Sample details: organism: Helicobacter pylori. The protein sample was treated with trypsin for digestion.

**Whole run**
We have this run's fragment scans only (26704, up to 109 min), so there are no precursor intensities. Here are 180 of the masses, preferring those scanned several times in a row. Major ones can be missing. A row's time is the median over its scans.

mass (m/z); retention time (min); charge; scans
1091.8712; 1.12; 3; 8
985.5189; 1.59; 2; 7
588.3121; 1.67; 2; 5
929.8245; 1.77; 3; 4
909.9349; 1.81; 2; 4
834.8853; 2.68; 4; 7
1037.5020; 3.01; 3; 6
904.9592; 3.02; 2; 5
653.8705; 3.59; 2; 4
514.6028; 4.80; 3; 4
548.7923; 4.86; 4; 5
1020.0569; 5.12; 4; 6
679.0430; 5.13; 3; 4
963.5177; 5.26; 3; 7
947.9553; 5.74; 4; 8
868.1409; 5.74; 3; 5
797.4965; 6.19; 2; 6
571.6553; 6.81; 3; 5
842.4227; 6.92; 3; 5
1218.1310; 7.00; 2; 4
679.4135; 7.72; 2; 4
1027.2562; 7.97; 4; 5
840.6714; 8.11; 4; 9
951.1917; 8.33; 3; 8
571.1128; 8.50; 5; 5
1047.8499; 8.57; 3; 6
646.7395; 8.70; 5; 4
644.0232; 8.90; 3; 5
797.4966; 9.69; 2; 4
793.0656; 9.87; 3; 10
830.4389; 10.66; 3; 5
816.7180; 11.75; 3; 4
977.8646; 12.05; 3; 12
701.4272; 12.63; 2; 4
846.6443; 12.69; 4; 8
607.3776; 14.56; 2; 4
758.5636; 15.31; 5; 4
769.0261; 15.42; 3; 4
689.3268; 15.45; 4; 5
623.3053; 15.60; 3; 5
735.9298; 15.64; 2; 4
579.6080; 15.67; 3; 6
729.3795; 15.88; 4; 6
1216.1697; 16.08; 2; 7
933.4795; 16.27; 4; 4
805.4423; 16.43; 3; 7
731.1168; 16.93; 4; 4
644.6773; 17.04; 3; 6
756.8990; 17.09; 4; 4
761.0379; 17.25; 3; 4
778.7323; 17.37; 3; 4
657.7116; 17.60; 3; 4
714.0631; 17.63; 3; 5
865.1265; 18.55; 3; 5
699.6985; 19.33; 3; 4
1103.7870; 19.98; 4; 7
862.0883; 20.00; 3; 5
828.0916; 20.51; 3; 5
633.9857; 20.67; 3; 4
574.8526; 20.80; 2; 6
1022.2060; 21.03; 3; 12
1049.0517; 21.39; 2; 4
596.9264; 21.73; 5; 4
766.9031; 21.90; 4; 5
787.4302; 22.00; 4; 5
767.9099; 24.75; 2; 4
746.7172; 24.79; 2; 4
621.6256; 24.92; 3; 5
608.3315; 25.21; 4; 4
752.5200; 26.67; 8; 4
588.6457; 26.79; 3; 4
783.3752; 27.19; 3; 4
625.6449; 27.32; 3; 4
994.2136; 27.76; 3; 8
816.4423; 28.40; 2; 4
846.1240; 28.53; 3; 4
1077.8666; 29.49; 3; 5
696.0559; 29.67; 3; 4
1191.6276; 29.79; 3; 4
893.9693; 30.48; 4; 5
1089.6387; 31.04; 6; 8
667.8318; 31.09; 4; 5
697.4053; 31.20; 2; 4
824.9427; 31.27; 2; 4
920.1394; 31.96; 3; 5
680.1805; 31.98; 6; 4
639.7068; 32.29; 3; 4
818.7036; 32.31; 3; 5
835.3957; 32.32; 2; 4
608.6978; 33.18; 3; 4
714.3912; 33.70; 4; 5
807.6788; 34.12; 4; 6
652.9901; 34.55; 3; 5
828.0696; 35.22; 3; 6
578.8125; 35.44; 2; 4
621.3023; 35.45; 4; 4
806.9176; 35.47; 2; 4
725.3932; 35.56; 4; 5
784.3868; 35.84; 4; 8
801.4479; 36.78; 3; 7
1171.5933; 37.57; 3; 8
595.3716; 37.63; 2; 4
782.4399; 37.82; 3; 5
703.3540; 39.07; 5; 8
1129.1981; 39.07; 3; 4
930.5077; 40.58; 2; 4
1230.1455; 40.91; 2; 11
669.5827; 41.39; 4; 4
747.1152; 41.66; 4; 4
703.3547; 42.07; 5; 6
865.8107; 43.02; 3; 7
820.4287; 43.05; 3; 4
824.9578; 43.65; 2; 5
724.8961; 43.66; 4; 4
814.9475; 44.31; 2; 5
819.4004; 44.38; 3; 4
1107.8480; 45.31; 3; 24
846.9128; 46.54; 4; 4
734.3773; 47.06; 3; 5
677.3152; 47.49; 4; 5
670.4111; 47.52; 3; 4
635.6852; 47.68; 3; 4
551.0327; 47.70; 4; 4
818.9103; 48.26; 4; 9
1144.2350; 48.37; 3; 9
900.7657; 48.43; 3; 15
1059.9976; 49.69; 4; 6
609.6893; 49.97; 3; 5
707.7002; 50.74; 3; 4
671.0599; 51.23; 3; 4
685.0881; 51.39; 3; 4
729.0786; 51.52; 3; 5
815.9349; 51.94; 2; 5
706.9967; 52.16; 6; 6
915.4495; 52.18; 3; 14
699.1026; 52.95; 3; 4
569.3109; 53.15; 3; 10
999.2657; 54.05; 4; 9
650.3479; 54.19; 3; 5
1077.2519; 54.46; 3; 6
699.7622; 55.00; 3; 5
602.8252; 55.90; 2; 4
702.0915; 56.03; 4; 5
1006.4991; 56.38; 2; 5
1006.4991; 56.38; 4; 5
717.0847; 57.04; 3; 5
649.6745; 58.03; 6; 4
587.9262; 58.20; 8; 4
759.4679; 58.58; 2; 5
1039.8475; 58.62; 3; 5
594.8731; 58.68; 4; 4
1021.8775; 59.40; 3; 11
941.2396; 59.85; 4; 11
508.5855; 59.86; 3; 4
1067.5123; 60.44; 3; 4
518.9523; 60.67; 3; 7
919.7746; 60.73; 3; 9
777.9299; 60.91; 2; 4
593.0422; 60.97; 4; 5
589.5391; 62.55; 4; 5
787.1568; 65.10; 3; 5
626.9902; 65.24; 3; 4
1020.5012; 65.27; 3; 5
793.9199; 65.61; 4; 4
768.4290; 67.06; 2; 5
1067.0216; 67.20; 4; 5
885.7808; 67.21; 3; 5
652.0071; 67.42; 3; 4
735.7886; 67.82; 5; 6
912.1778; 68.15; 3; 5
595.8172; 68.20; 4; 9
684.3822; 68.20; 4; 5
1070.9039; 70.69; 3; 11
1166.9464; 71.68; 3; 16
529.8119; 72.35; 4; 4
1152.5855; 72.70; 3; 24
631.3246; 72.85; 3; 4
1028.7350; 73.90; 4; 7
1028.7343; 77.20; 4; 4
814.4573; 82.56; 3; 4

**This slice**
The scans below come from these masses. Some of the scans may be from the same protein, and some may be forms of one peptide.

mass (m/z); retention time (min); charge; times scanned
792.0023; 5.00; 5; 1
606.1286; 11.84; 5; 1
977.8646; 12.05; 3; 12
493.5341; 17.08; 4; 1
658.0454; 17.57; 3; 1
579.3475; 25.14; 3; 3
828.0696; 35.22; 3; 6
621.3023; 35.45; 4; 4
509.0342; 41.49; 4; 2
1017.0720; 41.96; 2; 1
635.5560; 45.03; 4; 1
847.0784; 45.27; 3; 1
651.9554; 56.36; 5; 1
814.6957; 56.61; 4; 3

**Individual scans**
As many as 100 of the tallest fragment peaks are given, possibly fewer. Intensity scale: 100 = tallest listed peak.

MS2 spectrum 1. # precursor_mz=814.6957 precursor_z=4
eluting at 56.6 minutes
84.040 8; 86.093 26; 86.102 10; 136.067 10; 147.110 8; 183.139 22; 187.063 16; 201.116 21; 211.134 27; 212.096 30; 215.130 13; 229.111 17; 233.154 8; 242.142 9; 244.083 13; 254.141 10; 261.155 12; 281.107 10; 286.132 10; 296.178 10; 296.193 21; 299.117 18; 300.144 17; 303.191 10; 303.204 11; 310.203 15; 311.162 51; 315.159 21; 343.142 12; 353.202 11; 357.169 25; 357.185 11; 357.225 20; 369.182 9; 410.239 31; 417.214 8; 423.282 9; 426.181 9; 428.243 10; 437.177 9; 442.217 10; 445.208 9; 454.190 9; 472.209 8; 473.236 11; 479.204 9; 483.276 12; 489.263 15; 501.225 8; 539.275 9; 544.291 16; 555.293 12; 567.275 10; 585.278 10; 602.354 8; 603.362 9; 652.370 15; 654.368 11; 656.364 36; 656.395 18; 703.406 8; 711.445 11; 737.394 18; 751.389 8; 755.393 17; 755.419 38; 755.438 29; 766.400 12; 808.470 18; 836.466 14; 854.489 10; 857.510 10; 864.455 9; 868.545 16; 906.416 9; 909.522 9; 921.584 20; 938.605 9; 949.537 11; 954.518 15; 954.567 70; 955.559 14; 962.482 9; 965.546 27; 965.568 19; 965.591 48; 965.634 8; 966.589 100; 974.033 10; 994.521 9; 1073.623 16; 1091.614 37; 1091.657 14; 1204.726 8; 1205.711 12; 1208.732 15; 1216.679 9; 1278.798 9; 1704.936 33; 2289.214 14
Call: VTIMPNVVIGEGVEIGENSLIHPGVVIADGVK
Assignment confidence: confident, 99%
Assignments:
* 147.110 = y1
* 296.193 = b3-H2O
* 303.204 = y3
* 343.142 = int(MPN)
* 410.239 = int(PNVV)
* 442.217 = int(MPNV)
* 489.263 = y5
* 602.354 = y6
* 656.364 = b6
* 737.394 = b7-H2O
* 755.419 = b7
* 836.466 = b8-H2O
* 854.489 = b8
* 857.510 = y9
* 909.522 = y18++
* 949.537 = b9-H2O
* 954.567 = y10
* 955.559 = y10 M+1
* 965.546 = y19-NH3++
* 974.033 = y19++
* 1073.623 = y11-H2O
* 1091.614 = y11
* 1204.726 = y12
* 1205.711 = y12 M+1
* 1704.936 = y17
* 2289.214 = y23

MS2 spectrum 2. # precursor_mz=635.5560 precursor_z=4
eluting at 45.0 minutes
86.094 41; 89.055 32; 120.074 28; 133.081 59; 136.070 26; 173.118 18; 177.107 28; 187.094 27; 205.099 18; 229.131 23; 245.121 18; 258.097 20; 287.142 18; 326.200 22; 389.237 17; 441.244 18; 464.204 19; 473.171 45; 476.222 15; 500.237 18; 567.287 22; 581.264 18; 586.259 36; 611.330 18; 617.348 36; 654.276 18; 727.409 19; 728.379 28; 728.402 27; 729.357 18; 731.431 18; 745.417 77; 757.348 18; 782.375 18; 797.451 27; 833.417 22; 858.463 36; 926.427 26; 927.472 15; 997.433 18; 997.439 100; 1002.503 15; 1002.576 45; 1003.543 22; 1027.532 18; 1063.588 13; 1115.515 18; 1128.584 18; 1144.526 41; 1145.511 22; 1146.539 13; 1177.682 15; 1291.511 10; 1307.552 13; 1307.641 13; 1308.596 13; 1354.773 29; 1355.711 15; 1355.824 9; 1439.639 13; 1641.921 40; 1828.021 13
Call: YDH(cam)IPENAFYMVGSIQEVLEK
Assignment confidence: possible, 45%
Close rivals: (cam)-YDHIPENAFYMVGSIQEVLEK - unlikely, 20%; YD(cam)HIPENAFYMVGSIQEVLEK - unlikely, 10%
Same sequence; the site is what is uncertain.
Assignments under the best match:
* 86.094 = L/I immonium
* 389.237 = y3
* 473.171 = b3
* 586.259 = b4
* 617.348 = y5
* 654.276 = b10++
* 727.409 = y6-H2O
* 728.379 = y6-NH3
* 745.417 = y6
* 858.463 = y7
* 926.427 = b7
* 997.439 = b8
* 1002.576 = y9
* 1144.526 = b9
* 1145.511 = b9 M+1
* 1307.552 = b10

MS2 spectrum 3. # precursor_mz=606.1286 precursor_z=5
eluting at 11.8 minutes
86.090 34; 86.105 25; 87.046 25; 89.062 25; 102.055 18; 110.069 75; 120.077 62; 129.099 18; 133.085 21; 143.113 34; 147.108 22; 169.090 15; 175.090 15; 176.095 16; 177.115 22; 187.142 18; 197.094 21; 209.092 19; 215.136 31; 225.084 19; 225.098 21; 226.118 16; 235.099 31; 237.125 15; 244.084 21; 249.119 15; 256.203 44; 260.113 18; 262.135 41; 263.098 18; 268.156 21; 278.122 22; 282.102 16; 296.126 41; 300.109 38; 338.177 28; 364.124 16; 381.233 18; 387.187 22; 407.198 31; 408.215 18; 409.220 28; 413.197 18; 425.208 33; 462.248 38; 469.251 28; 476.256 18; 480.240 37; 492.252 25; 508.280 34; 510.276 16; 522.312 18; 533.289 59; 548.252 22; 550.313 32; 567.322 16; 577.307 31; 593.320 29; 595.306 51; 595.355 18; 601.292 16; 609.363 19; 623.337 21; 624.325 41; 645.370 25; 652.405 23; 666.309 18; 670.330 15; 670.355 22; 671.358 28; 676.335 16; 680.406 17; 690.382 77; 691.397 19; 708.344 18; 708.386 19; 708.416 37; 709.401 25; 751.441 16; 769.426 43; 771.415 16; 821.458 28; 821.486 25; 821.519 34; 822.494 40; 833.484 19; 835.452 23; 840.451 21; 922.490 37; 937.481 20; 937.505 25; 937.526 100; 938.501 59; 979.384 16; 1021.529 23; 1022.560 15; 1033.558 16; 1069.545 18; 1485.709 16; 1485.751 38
Call: (cam)-LLSHSLLVTLASHLPSDFTPAVHASLDK
Assignment confidence: unlikely, 35%
Assignments:
* 110.069 = H immonium
* 120.077 = F immonium
* 129.099 = y1-H2O
* 143.113 = a1
* 147.108 = y1
* 256.203 = a2
* 262.135 = y2
* 338.177 = int(LSH)
* 387.187 = int(ASLD)
* 409.220 = int(LASH)
* 413.197 = int(LPSD)
* 425.208 = int(LSHS)
* 462.248 = y4
* 469.251 = y9++
* 476.256 = int(PAVHA)
* 508.280 = b4
* 533.289 = y5
* 567.322 = a5
* 577.307 = b5-H2O
* 593.320 = y11++
* 595.306 = b5
* 670.355 = y6
* 680.406 = a6
* 690.382 = b6-H2O
* 691.397 = b6-H2O M+1
* 708.416 = b6
* 769.426 = y7
* 821.486 = b7
* 840.451 = y8
* 922.490 = b26+++
* 937.505 = y9
* 938.501 = y18-NH3++
* 1021.529 = y10-NH3

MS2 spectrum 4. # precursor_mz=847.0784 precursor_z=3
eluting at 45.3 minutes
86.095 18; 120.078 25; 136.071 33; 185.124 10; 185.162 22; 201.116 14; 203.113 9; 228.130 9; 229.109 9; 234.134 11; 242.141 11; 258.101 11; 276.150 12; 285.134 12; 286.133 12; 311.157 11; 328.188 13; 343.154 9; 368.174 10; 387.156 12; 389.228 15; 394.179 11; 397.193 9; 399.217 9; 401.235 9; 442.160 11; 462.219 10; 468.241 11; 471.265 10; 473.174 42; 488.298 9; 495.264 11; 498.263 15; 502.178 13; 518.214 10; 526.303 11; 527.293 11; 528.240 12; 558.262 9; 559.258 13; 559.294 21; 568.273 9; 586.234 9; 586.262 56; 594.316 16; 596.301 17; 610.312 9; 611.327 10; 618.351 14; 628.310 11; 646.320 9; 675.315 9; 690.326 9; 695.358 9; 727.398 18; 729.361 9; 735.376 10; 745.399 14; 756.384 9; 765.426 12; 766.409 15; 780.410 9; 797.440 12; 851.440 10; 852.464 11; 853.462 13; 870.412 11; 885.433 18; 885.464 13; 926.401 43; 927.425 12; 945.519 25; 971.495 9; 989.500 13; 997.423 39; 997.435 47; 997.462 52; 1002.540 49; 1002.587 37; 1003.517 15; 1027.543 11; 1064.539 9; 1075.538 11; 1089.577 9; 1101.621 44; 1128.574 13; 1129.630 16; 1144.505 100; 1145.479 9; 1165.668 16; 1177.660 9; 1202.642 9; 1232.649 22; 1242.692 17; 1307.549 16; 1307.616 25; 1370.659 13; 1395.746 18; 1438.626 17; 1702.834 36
Call: (cam)-YDHIPENAFYMVGSIQEVLEK
Assignment confidence: unlikely, 35%
Close rivals: YDH(cam)IPENAFYMVGSIQEVLEK - unlikely, 30%; YD(cam)HIPENAFYMVGSIQEVLEK - unlikely, 5%
Same sequence; the site is what is uncertain.
Assignments under the best match:
* 86.095 = L/I immonium
* 120.078 = F immonium
* 276.150 = y2
* 389.228 = y3
* 394.179 = int(YMV)
* 471.265 = y4-NH3
* 473.174 = b3
* 488.298 = y4
* 558.262 = a4
* 568.273 = b4-H2O
* 586.262 = b4
* 727.398 = y6-H2O
* 735.376 = y19+++
* 745.399 = y6
* 926.401 = b7
* 945.519 = y8
* 997.435 = b8
* 1002.540 = y9
* 1101.621 = y10
* 1144.505 = b9
* 1232.649 = y11
* 1307.549 = b10
* 1395.746 = y12
* 1438.626 = b11

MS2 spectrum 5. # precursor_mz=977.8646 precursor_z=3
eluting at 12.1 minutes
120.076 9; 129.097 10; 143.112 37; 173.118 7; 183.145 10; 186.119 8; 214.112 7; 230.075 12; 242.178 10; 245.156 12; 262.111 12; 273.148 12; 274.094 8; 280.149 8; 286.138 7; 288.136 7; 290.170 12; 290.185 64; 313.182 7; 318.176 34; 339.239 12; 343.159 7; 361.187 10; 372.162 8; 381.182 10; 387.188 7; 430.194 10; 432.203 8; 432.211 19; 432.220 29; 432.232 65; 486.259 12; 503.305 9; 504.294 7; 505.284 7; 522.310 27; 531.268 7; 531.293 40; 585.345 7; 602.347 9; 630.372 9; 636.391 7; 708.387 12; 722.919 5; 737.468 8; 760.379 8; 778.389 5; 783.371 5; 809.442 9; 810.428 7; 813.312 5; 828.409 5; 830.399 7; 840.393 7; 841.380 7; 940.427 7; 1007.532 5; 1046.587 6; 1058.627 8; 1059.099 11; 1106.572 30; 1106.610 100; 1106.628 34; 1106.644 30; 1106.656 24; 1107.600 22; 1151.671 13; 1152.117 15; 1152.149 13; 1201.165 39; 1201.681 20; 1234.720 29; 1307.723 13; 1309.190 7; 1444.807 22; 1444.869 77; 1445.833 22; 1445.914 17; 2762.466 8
Call: (cam)-IFNVVGESIDNLEPLKPSLTWPIHR
Assignment confidence: unlikely, 35%
Assignments:
* 286.138 = int(VGE)
* 290.185 = a2
* 313.182 = int(NVV)
* 318.176 = b2
* 339.239 = int(PLK)
* 343.159 = int(IDN)
* 361.187 = int(FNV)
* 387.188 = int(GESI)
* 430.194 = int(SIDN)
* 432.220 = b3
* 503.305 = a4
* 505.284 = y8++
* 522.310 = y4
* 531.293 = b4
* 630.372 = b5
* 708.387 = y5
* 722.919 = y12++
* 809.442 = y6
* 1106.610 = y9
* 1201.165 = y21++
* 1201.681 = y21++ M+1
* 1234.720 = y10
* 1307.723 = y23++
* 1444.869 = y12

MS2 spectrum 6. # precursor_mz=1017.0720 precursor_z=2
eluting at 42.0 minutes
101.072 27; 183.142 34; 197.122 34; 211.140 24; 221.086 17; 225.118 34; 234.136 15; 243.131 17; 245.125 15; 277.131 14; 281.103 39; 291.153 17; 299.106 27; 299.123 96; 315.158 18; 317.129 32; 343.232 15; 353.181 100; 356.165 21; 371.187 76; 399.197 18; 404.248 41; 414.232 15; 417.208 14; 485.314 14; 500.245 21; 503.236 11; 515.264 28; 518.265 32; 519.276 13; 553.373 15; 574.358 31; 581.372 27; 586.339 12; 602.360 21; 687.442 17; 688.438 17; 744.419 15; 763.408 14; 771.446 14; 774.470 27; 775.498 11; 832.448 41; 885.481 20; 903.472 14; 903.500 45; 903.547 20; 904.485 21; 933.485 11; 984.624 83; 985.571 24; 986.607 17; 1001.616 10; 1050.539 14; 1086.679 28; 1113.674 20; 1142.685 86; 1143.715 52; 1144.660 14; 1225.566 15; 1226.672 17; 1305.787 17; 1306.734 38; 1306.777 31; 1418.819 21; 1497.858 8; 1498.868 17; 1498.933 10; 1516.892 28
Call: ELQFPLYGTPLSLGLIGSK
Assignment confidence: confident, 99%
Assignments:
* 101.072 = Q immonium
* 225.118 = b2-H2O
* 234.136 = y2
* 243.131 = b2
* 353.181 = b3-H2O
* 371.187 = b3
* 404.248 = y4
* 500.245 = b4-H2O
* 518.265 = b4
* 519.276 = b4 M+1
* 574.358 = y6
* 581.372 = int(PLSLGL)
* 687.442 = y7
* 774.470 = y8
* 984.624 = y10
* 1142.685 = y12
* 1305.787 = y13
* 1418.819 = y14
* 1497.858 = y15-H2O
* 1498.868 = y15-NH3

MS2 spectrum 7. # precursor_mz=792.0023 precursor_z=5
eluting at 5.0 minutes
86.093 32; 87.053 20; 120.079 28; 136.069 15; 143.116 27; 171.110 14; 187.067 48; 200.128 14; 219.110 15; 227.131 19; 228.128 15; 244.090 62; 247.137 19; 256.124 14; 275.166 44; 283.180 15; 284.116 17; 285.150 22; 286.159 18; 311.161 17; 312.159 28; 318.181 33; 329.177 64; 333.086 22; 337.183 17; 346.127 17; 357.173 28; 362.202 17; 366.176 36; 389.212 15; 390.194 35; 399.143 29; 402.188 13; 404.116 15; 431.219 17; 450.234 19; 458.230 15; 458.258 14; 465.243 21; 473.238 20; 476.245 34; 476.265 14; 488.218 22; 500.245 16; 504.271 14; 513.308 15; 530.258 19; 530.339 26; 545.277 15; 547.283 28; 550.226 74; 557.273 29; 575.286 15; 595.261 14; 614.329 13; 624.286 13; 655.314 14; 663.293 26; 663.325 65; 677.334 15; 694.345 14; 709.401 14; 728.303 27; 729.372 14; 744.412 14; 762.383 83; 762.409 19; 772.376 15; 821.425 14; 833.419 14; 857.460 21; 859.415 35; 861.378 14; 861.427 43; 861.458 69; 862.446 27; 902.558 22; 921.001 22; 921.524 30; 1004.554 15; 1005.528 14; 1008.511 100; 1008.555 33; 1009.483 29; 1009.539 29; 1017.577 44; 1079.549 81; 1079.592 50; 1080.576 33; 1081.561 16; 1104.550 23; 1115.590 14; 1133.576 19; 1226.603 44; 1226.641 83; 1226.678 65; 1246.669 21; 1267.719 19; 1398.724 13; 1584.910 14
Call: N(deam)GSITSVQAVYVPADDLTDPAPASVFAHLDATTVLNRK via the M+1 peak
Assignment confidence: possible, 40%
Close rivals: NGSITSVQ(deam)AVYVPADDLTDPAPASVFAHLDATTVLNRK via the M+1 peak - unlikely, 15%
Assignments under the best match:
* 87.053 = N immonium
* 120.079 = F immonium
* 513.308 = y4-NH3
* 530.339 = y4
* 859.415 = b9
* 902.558 = y8
* 1004.554 = y19++
* 1017.577 = y9
* 1104.550 = b11-NH3
* 1226.641 = y23++
* 1267.719 = y11
* 1584.910 = y14

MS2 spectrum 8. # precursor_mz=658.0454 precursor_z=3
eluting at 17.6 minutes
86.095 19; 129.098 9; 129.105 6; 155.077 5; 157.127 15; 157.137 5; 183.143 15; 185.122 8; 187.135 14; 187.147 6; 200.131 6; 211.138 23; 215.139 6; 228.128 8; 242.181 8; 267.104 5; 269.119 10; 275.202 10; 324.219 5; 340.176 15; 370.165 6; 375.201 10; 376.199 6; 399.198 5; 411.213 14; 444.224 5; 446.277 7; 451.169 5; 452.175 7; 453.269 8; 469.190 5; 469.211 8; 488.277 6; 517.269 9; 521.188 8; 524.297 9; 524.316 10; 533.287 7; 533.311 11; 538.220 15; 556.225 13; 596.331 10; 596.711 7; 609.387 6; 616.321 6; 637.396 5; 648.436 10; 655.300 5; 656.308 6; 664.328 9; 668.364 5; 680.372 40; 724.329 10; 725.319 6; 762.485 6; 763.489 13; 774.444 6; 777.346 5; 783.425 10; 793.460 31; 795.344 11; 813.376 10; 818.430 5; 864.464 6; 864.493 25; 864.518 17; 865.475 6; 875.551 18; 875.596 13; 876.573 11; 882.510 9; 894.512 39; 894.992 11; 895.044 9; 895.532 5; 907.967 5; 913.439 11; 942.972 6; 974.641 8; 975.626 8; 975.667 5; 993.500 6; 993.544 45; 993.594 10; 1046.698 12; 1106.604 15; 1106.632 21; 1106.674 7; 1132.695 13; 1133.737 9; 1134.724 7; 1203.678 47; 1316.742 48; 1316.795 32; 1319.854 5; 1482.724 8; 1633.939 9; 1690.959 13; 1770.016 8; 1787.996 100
Call: AIPGNEASVSAVLN(deam)FLIKK
Assignment confidence: probable, 85%
Close rivals: AIPGN(deam)EASVSAVLNFLIKK - unlikely, 10%
Same sequence; the site is what is uncertain.
Assignments under the best match:
* 86.095 = L/I immonium
* 129.105 = y1-H2O
* 157.137 = a2
* 185.122 = b2
* 275.202 = y2
* 453.269 = b5
* 469.211 = int(PGNEA)
* 648.436 = y5
* 763.489 = y6
* 876.573 = y7
* 894.512 = y17++
* 975.626 = y8
* 1046.698 = y9
* 1133.737 = y10
* 1134.724 = y10 M+1
* 1319.854 = y12
* 1633.939 = y15
* 1690.959 = y16
* 1770.016 = y17-H2O
* 1787.996 = y17

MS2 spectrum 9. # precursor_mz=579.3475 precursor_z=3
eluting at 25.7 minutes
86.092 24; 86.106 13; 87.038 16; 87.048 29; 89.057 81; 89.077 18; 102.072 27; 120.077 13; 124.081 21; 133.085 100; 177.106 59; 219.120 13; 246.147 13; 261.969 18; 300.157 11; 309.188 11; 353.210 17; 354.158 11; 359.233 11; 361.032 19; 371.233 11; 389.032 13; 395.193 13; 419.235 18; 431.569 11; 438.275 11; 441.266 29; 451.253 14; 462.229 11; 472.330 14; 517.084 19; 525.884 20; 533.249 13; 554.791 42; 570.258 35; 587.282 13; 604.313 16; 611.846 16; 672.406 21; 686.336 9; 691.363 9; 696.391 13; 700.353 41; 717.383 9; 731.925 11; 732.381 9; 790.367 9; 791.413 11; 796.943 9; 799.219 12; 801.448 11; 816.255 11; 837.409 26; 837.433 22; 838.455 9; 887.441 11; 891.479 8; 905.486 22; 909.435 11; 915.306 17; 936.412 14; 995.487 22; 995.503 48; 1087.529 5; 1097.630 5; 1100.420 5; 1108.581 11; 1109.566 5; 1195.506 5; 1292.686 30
Call: unassigned

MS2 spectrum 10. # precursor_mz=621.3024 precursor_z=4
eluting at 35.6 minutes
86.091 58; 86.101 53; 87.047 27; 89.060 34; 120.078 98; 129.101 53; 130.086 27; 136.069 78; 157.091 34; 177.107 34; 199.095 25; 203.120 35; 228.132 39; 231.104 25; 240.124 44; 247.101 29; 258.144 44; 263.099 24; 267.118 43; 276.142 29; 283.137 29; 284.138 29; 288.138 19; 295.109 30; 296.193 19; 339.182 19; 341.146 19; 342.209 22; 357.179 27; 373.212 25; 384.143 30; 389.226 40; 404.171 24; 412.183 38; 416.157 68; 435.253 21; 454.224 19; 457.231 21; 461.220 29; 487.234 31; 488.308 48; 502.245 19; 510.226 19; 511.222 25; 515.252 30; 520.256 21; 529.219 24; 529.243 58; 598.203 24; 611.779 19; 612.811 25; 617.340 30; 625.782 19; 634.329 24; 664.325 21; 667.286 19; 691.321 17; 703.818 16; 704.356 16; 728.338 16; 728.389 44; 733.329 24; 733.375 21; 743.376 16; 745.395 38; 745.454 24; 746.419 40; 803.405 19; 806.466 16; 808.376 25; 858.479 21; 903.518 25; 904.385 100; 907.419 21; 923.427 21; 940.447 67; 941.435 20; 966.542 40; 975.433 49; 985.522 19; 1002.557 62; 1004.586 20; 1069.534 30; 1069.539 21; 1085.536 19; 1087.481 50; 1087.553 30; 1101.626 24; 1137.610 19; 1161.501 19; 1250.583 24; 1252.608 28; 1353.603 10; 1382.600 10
Call: YDHIPENAFYMVGSIQEVLEK
Assignment confidence: confident, 99%
Assignments:
* 129.101 = y1-H2O
* 130.086 = y1-NH3
* 258.144 = y2-H2O
* 288.138 = int(MVG)
* 341.146 = int(PEN)
* 342.209 = int(EVL)
* 357.179 = int(QEV)
* 373.212 = y6++
* 389.226 = y3
* 412.183 = int(PENA)
* 416.157 = b3
* 454.224 = int(IPEN)
* 488.308 = y4
* 511.222 = b4-H2O
* 529.243 = b4
* 617.340 = y5
* 625.782 = b10++
* 691.321 = b11++
* 728.389 = y6-NH3
* 745.395 = y6
* 858.479 = y7
* 940.447 = b8
* 941.435 = b8 M+1
* 985.522 = y9-NH3
* 1002.557 = y9
* 1087.481 = b9
* 1101.626 = y10
* 1250.583 = b10

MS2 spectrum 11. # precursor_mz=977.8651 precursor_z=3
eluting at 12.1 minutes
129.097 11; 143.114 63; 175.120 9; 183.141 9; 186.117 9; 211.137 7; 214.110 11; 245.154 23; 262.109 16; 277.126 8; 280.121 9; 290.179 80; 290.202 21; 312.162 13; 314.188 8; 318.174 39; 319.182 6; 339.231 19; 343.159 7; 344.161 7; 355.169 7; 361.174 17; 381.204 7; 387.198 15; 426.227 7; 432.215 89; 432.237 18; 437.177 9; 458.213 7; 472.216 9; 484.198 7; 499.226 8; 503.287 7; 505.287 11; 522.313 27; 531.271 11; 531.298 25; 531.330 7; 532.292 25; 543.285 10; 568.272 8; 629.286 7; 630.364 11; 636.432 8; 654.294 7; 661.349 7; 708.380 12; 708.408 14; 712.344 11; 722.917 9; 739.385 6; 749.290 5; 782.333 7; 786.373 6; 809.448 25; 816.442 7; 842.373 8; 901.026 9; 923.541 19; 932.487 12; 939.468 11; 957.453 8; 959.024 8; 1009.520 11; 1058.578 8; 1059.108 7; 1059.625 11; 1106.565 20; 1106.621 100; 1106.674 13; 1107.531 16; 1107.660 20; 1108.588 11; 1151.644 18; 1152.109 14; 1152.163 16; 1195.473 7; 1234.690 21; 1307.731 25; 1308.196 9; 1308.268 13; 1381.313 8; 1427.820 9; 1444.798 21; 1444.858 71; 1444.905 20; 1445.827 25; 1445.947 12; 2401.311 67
Call: (cam)-IFNVVGESIDNLEPLKPSLTWPIHR
Assignment confidence: likely, 65%
Assignments:
* 143.114 = a1
* 175.120 = y1
* 290.179 = a2
* 318.174 = b2
* 319.182 = b2 M+1
* 343.159 = int(IDN)
* 432.215 = b3
* 505.287 = y8++
* 522.313 = y4
* 531.298 = b4
* 630.364 = b5
* 708.380 = y5
* 722.917 = y12++
* 809.448 = y6
* 816.442 = b7
* 901.026 = y15++
* 1009.520 = y8
* 1058.578 = y18++
* 1106.621 = y9
* 1151.644 = y20++
* 1152.163 = y20++ M+1
* 1234.690 = y10
* 1307.731 = y23++
* 1427.820 = y12-NH3
* 1444.858 = y12
* 2401.311 = y21

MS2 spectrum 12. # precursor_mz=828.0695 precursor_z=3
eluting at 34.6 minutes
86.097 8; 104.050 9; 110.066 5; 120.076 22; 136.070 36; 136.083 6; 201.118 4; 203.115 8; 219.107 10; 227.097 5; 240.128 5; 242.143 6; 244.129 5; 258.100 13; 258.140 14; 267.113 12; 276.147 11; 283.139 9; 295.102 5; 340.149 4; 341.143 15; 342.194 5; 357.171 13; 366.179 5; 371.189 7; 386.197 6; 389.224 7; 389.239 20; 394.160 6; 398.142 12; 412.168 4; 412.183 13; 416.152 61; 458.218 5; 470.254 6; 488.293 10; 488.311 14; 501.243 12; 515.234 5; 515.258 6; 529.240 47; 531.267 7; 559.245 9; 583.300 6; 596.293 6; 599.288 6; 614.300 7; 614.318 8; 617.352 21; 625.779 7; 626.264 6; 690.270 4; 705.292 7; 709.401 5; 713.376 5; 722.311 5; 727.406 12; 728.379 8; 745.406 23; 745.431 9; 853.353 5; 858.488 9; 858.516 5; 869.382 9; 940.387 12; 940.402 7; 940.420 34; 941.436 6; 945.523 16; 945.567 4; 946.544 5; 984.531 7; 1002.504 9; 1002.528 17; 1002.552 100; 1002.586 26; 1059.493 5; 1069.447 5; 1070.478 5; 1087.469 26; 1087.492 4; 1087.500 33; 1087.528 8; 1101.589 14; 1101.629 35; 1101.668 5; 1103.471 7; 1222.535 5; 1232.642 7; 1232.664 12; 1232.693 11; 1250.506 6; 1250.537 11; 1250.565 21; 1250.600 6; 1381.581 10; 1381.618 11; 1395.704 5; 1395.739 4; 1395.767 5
Same neutral mass as scan 10, at another charge. Recurring here: that scan's b9, b10++, y4, y5, y6, y7, y9 and y10.
Call: YDHIPENAFYMVGSIQEVLEK
Assignment confidence: confident, 99%
Assignments:
* 86.097 = L/I immonium
* 104.050 = M immonium
* 244.129 = int(VGS)
* 258.140 = y2-H2O
* 276.147 = y2
* 341.143 = int(PEN)
* 357.171 = int(QEV)
* 366.179 = int(DHI)
* 371.189 = int(IQE)
* 386.197 = int(GSIQ)
* 389.239 = y3
* 398.142 = b3-H2O
* 412.183 = int(PENA)
* 416.152 = b3
* 458.218 = int(SIQE)
* 470.254 = int(IQEV)
* 488.311 = y4
* 501.243 = a4
* 529.240 = b4
* 559.245 = int(PENAF)
* 617.352 = y5
* 625.779 = b10++
* 722.311 = int(PENAFY)
* 727.406 = y6-H2O
* 728.379 = y6-NH3
* 745.406 = y6
* 858.488 = y7
* 869.382 = b7
* 940.420 = b8
* 941.436 = b8 M+1
* 945.523 = y8
* 984.531 = y9-H2O
* 1002.552 = y9
* 1059.493 = a9
* 1069.447 = b9-H2O
* 1070.478 = b9-NH3
* 1087.492 = b9
* 1101.629 = y10
* 1232.664 = y11
* 1250.537 = b10
* 1381.581 = b11
* 1395.704 = y12

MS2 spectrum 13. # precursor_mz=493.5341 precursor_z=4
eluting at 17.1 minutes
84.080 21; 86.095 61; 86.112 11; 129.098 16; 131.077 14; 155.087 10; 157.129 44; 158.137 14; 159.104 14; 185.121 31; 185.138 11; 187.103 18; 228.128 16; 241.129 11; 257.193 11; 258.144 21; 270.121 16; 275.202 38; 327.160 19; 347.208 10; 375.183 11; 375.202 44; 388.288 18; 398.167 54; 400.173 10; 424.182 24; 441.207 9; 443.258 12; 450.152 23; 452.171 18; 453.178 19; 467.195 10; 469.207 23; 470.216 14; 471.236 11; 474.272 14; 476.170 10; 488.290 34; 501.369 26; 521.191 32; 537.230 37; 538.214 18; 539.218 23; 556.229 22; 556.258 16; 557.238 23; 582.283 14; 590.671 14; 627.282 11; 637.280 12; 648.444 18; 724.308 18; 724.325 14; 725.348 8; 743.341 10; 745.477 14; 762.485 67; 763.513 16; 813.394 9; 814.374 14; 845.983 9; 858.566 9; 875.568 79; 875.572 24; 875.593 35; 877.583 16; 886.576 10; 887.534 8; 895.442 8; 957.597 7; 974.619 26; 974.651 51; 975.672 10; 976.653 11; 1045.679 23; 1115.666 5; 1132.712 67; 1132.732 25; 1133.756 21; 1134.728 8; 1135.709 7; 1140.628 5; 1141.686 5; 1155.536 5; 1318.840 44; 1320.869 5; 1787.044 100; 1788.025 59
Compared with scan 8, this peptide measures about 1.01 Da lighter. The peaks in common include scan 8's y2 and y5. Moved by the same mass: that scan's y6 to 762.485, y7 to 875.572, y9 to 1045.679, y10 to 1132.712, y12 to 1318.840.
Call: AIPGNEASVSAVLNFLIKK
Assignment confidence: confident, 99%
Assignments:
* 84.080 = K-NH3 immonium
* 86.095 = L/I immonium
* 157.129 = a2
* 257.193 = y2-H2O
* 258.144 = int(ASV)
* 275.202 = y2
* 375.202 = int(LNF)
* 388.288 = y3
* 398.167 = int(PGNE)
* 469.207 = int(PGNEA)
* 470.216 = int(PGNEA) M+1
* 474.272 = int(VLNF)
* 488.290 = int(LNFL)
* 501.369 = y4
* 556.229 = int(PGNEAS)
* 582.283 = b6
* 648.444 = y5
* 745.477 = y6-NH3
* 762.485 = y6
* 858.566 = y7-NH3
* 875.572 = y7
* 957.597 = y8-NH3
* 974.651 = y8
* 1045.679 = y9
* 1115.666 = y10-NH3
* 1132.712 = y10
* 1318.840 = y12
* 1787.044 = y17
* 1788.025 = y17 M+1

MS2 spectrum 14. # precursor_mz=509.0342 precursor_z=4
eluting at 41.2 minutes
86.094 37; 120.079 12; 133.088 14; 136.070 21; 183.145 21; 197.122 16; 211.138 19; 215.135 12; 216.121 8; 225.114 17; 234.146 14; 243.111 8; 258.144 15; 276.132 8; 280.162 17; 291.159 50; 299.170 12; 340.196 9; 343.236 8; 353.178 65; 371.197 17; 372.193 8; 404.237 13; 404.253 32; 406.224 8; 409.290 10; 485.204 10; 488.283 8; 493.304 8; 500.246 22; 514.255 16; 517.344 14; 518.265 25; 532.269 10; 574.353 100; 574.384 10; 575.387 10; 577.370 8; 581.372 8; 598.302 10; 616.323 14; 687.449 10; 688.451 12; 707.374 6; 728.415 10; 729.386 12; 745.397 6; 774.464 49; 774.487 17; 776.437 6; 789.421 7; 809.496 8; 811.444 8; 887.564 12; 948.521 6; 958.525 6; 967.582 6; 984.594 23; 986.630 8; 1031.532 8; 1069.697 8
Same neutral mass as scan 6, at another charge. Recurring here: scan 6's b3, b4, y4, y6, y7 and y8.
Call: ELQFPLYGTPLSLGLIGSK
Assignment confidence: confident, 99%
Assignments:
* 86.094 = L/I immonium
* 120.079 = F immonium
* 215.135 = a2
* 234.146 = y2
* 258.144 = int(SLG)
* 276.132 = int(QF)
* 291.159 = y3
* 353.178 = b3-H2O
* 371.197 = b3
* 404.253 = y4
* 500.246 = b4-H2O
* 517.344 = y5
* 518.265 = b4
* 574.353 = y6
* 581.372 = int(PLSLGL)
* 598.302 = b5-NH3
* 687.449 = y7
* 728.415 = b6
* 774.464 = y8
* 887.564 = y9
* 948.521 = b8
* 967.582 = y10-NH3
* 984.594 = y10
* 1031.532 = b9-H2O

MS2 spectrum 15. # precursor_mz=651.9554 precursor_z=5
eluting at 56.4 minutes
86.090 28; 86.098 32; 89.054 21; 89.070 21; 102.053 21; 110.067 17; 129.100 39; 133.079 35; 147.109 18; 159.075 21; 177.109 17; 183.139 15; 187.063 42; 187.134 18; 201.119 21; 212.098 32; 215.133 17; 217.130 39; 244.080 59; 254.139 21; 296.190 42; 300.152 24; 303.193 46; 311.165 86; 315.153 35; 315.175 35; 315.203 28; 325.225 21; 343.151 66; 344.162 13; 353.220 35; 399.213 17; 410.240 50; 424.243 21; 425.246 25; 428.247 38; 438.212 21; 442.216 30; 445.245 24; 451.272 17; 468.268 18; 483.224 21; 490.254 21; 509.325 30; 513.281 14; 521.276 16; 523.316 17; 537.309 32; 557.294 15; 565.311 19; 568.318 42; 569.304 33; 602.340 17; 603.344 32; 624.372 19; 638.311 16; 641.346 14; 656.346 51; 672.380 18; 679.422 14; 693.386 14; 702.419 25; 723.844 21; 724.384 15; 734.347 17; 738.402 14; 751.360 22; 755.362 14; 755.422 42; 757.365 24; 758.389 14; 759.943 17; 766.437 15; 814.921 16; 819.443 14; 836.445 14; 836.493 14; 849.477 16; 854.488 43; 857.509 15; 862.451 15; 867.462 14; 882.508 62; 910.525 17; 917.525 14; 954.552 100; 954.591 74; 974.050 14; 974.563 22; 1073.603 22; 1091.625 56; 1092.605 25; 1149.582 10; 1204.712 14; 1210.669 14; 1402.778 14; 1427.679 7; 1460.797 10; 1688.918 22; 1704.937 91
The same neutral mass as scan 1, in a different charge state and at about the same time. Recurring here: scan 1's y1, y6, y9, y10, y11, y12, y17 and y19++.
Call: VTIMPNVVIGEGVEIGENSLIHPGVVIADGVK
Assignment confidence: confident, 99%
Assignments:
* 86.098 = L/I immonium
* 102.053 = E immonium
* 129.100 = y1-H2O
* 147.109 = y1
* 201.119 = b2
* 296.190 = b3-H2O
* 300.152 = int(IGE)
* 303.193 = y3
* 353.220 = int(PGVV)
* 410.240 = int(PNVV)
* 428.247 = int(NSLI)
* 442.216 = int(MPNV)
* 445.245 = b4
* 451.272 = int(SLIH)
* 537.309 = y11-H2O++
* 602.340 = y6
* 638.311 = b6-H2O
* 656.346 = b6
* 738.402 = b7-NH3
* 755.422 = b7
* 759.943 = y15++
* 836.493 = b8-H2O
* 854.488 = b8
* 857.509 = y9
* 867.462 = y26+++
* 954.552 = y10
* 974.050 = y19++
* 974.563 = y19++ M+1
* 1073.603 = y11-H2O
* 1091.625 = y11
* 1204.712 = y12
* 1210.669 = b12
* 1704.937 = y17

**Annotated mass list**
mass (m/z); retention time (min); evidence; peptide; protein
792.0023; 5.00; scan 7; N(deam)GSITSVQAVYVPADDLTDPAPASVFAHLDATTVLNRK via the M+1 peak (only a guess); atpD, if the peptide is right
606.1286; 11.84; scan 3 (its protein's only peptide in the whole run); (cam)-LLSHSLLVTLASHLPSDFTPAVHASLDK (only a guess); HBA of Bos taurus (or a close relative), a contaminant, if the peptide is right (rests on one peptide)
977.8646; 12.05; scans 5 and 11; (cam)-IFNVVGESIDNLEPLKPSLTWPIHR (uncertain); atpD, if the peptide is right
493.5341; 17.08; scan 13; AIPGNEASVSAVLNFLIKK; rnj
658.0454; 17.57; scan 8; AIPGNEASVSAVLN(deam)FLIKK (site uncertain); rnj
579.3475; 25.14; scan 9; unassigned; -
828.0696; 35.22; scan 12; YDHIPENAFYMVGSIQEVLEK; atpD
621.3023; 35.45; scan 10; YDHIPENAFYMVGSIQEVLEK; atpD
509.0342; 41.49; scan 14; ELQFPLYGTPLSLGLIGSK; rnj
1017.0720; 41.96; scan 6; ELQFPLYGTPLSLGLIGSK; rnj
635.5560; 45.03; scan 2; YDH(cam)IPENAFYMVGSIQEVLEK (only a guess); atpD, if the peptide is right
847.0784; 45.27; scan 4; (cam)-YDHIPENAFYMVGSIQEVLEK (only a guess); atpD, if the peptide is right
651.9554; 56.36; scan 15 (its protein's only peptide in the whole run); VTIMPNVVIGEGVEIGENSLIHPGVVIADGVK; a variant or close relative of lpxD (rests on one peptide)
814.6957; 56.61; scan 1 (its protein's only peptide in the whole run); VTIMPNVVIGEGVEIGENSLIHPGVVIADGVK; a variant or close relative of lpxD (rests on one peptide)

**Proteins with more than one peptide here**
- Scans 6, 8, 13 and 14: 2 peptides of Ribonuclease J (rnj, P56185). These scans cover residues 221-239 and 467-485 of its 689 residues.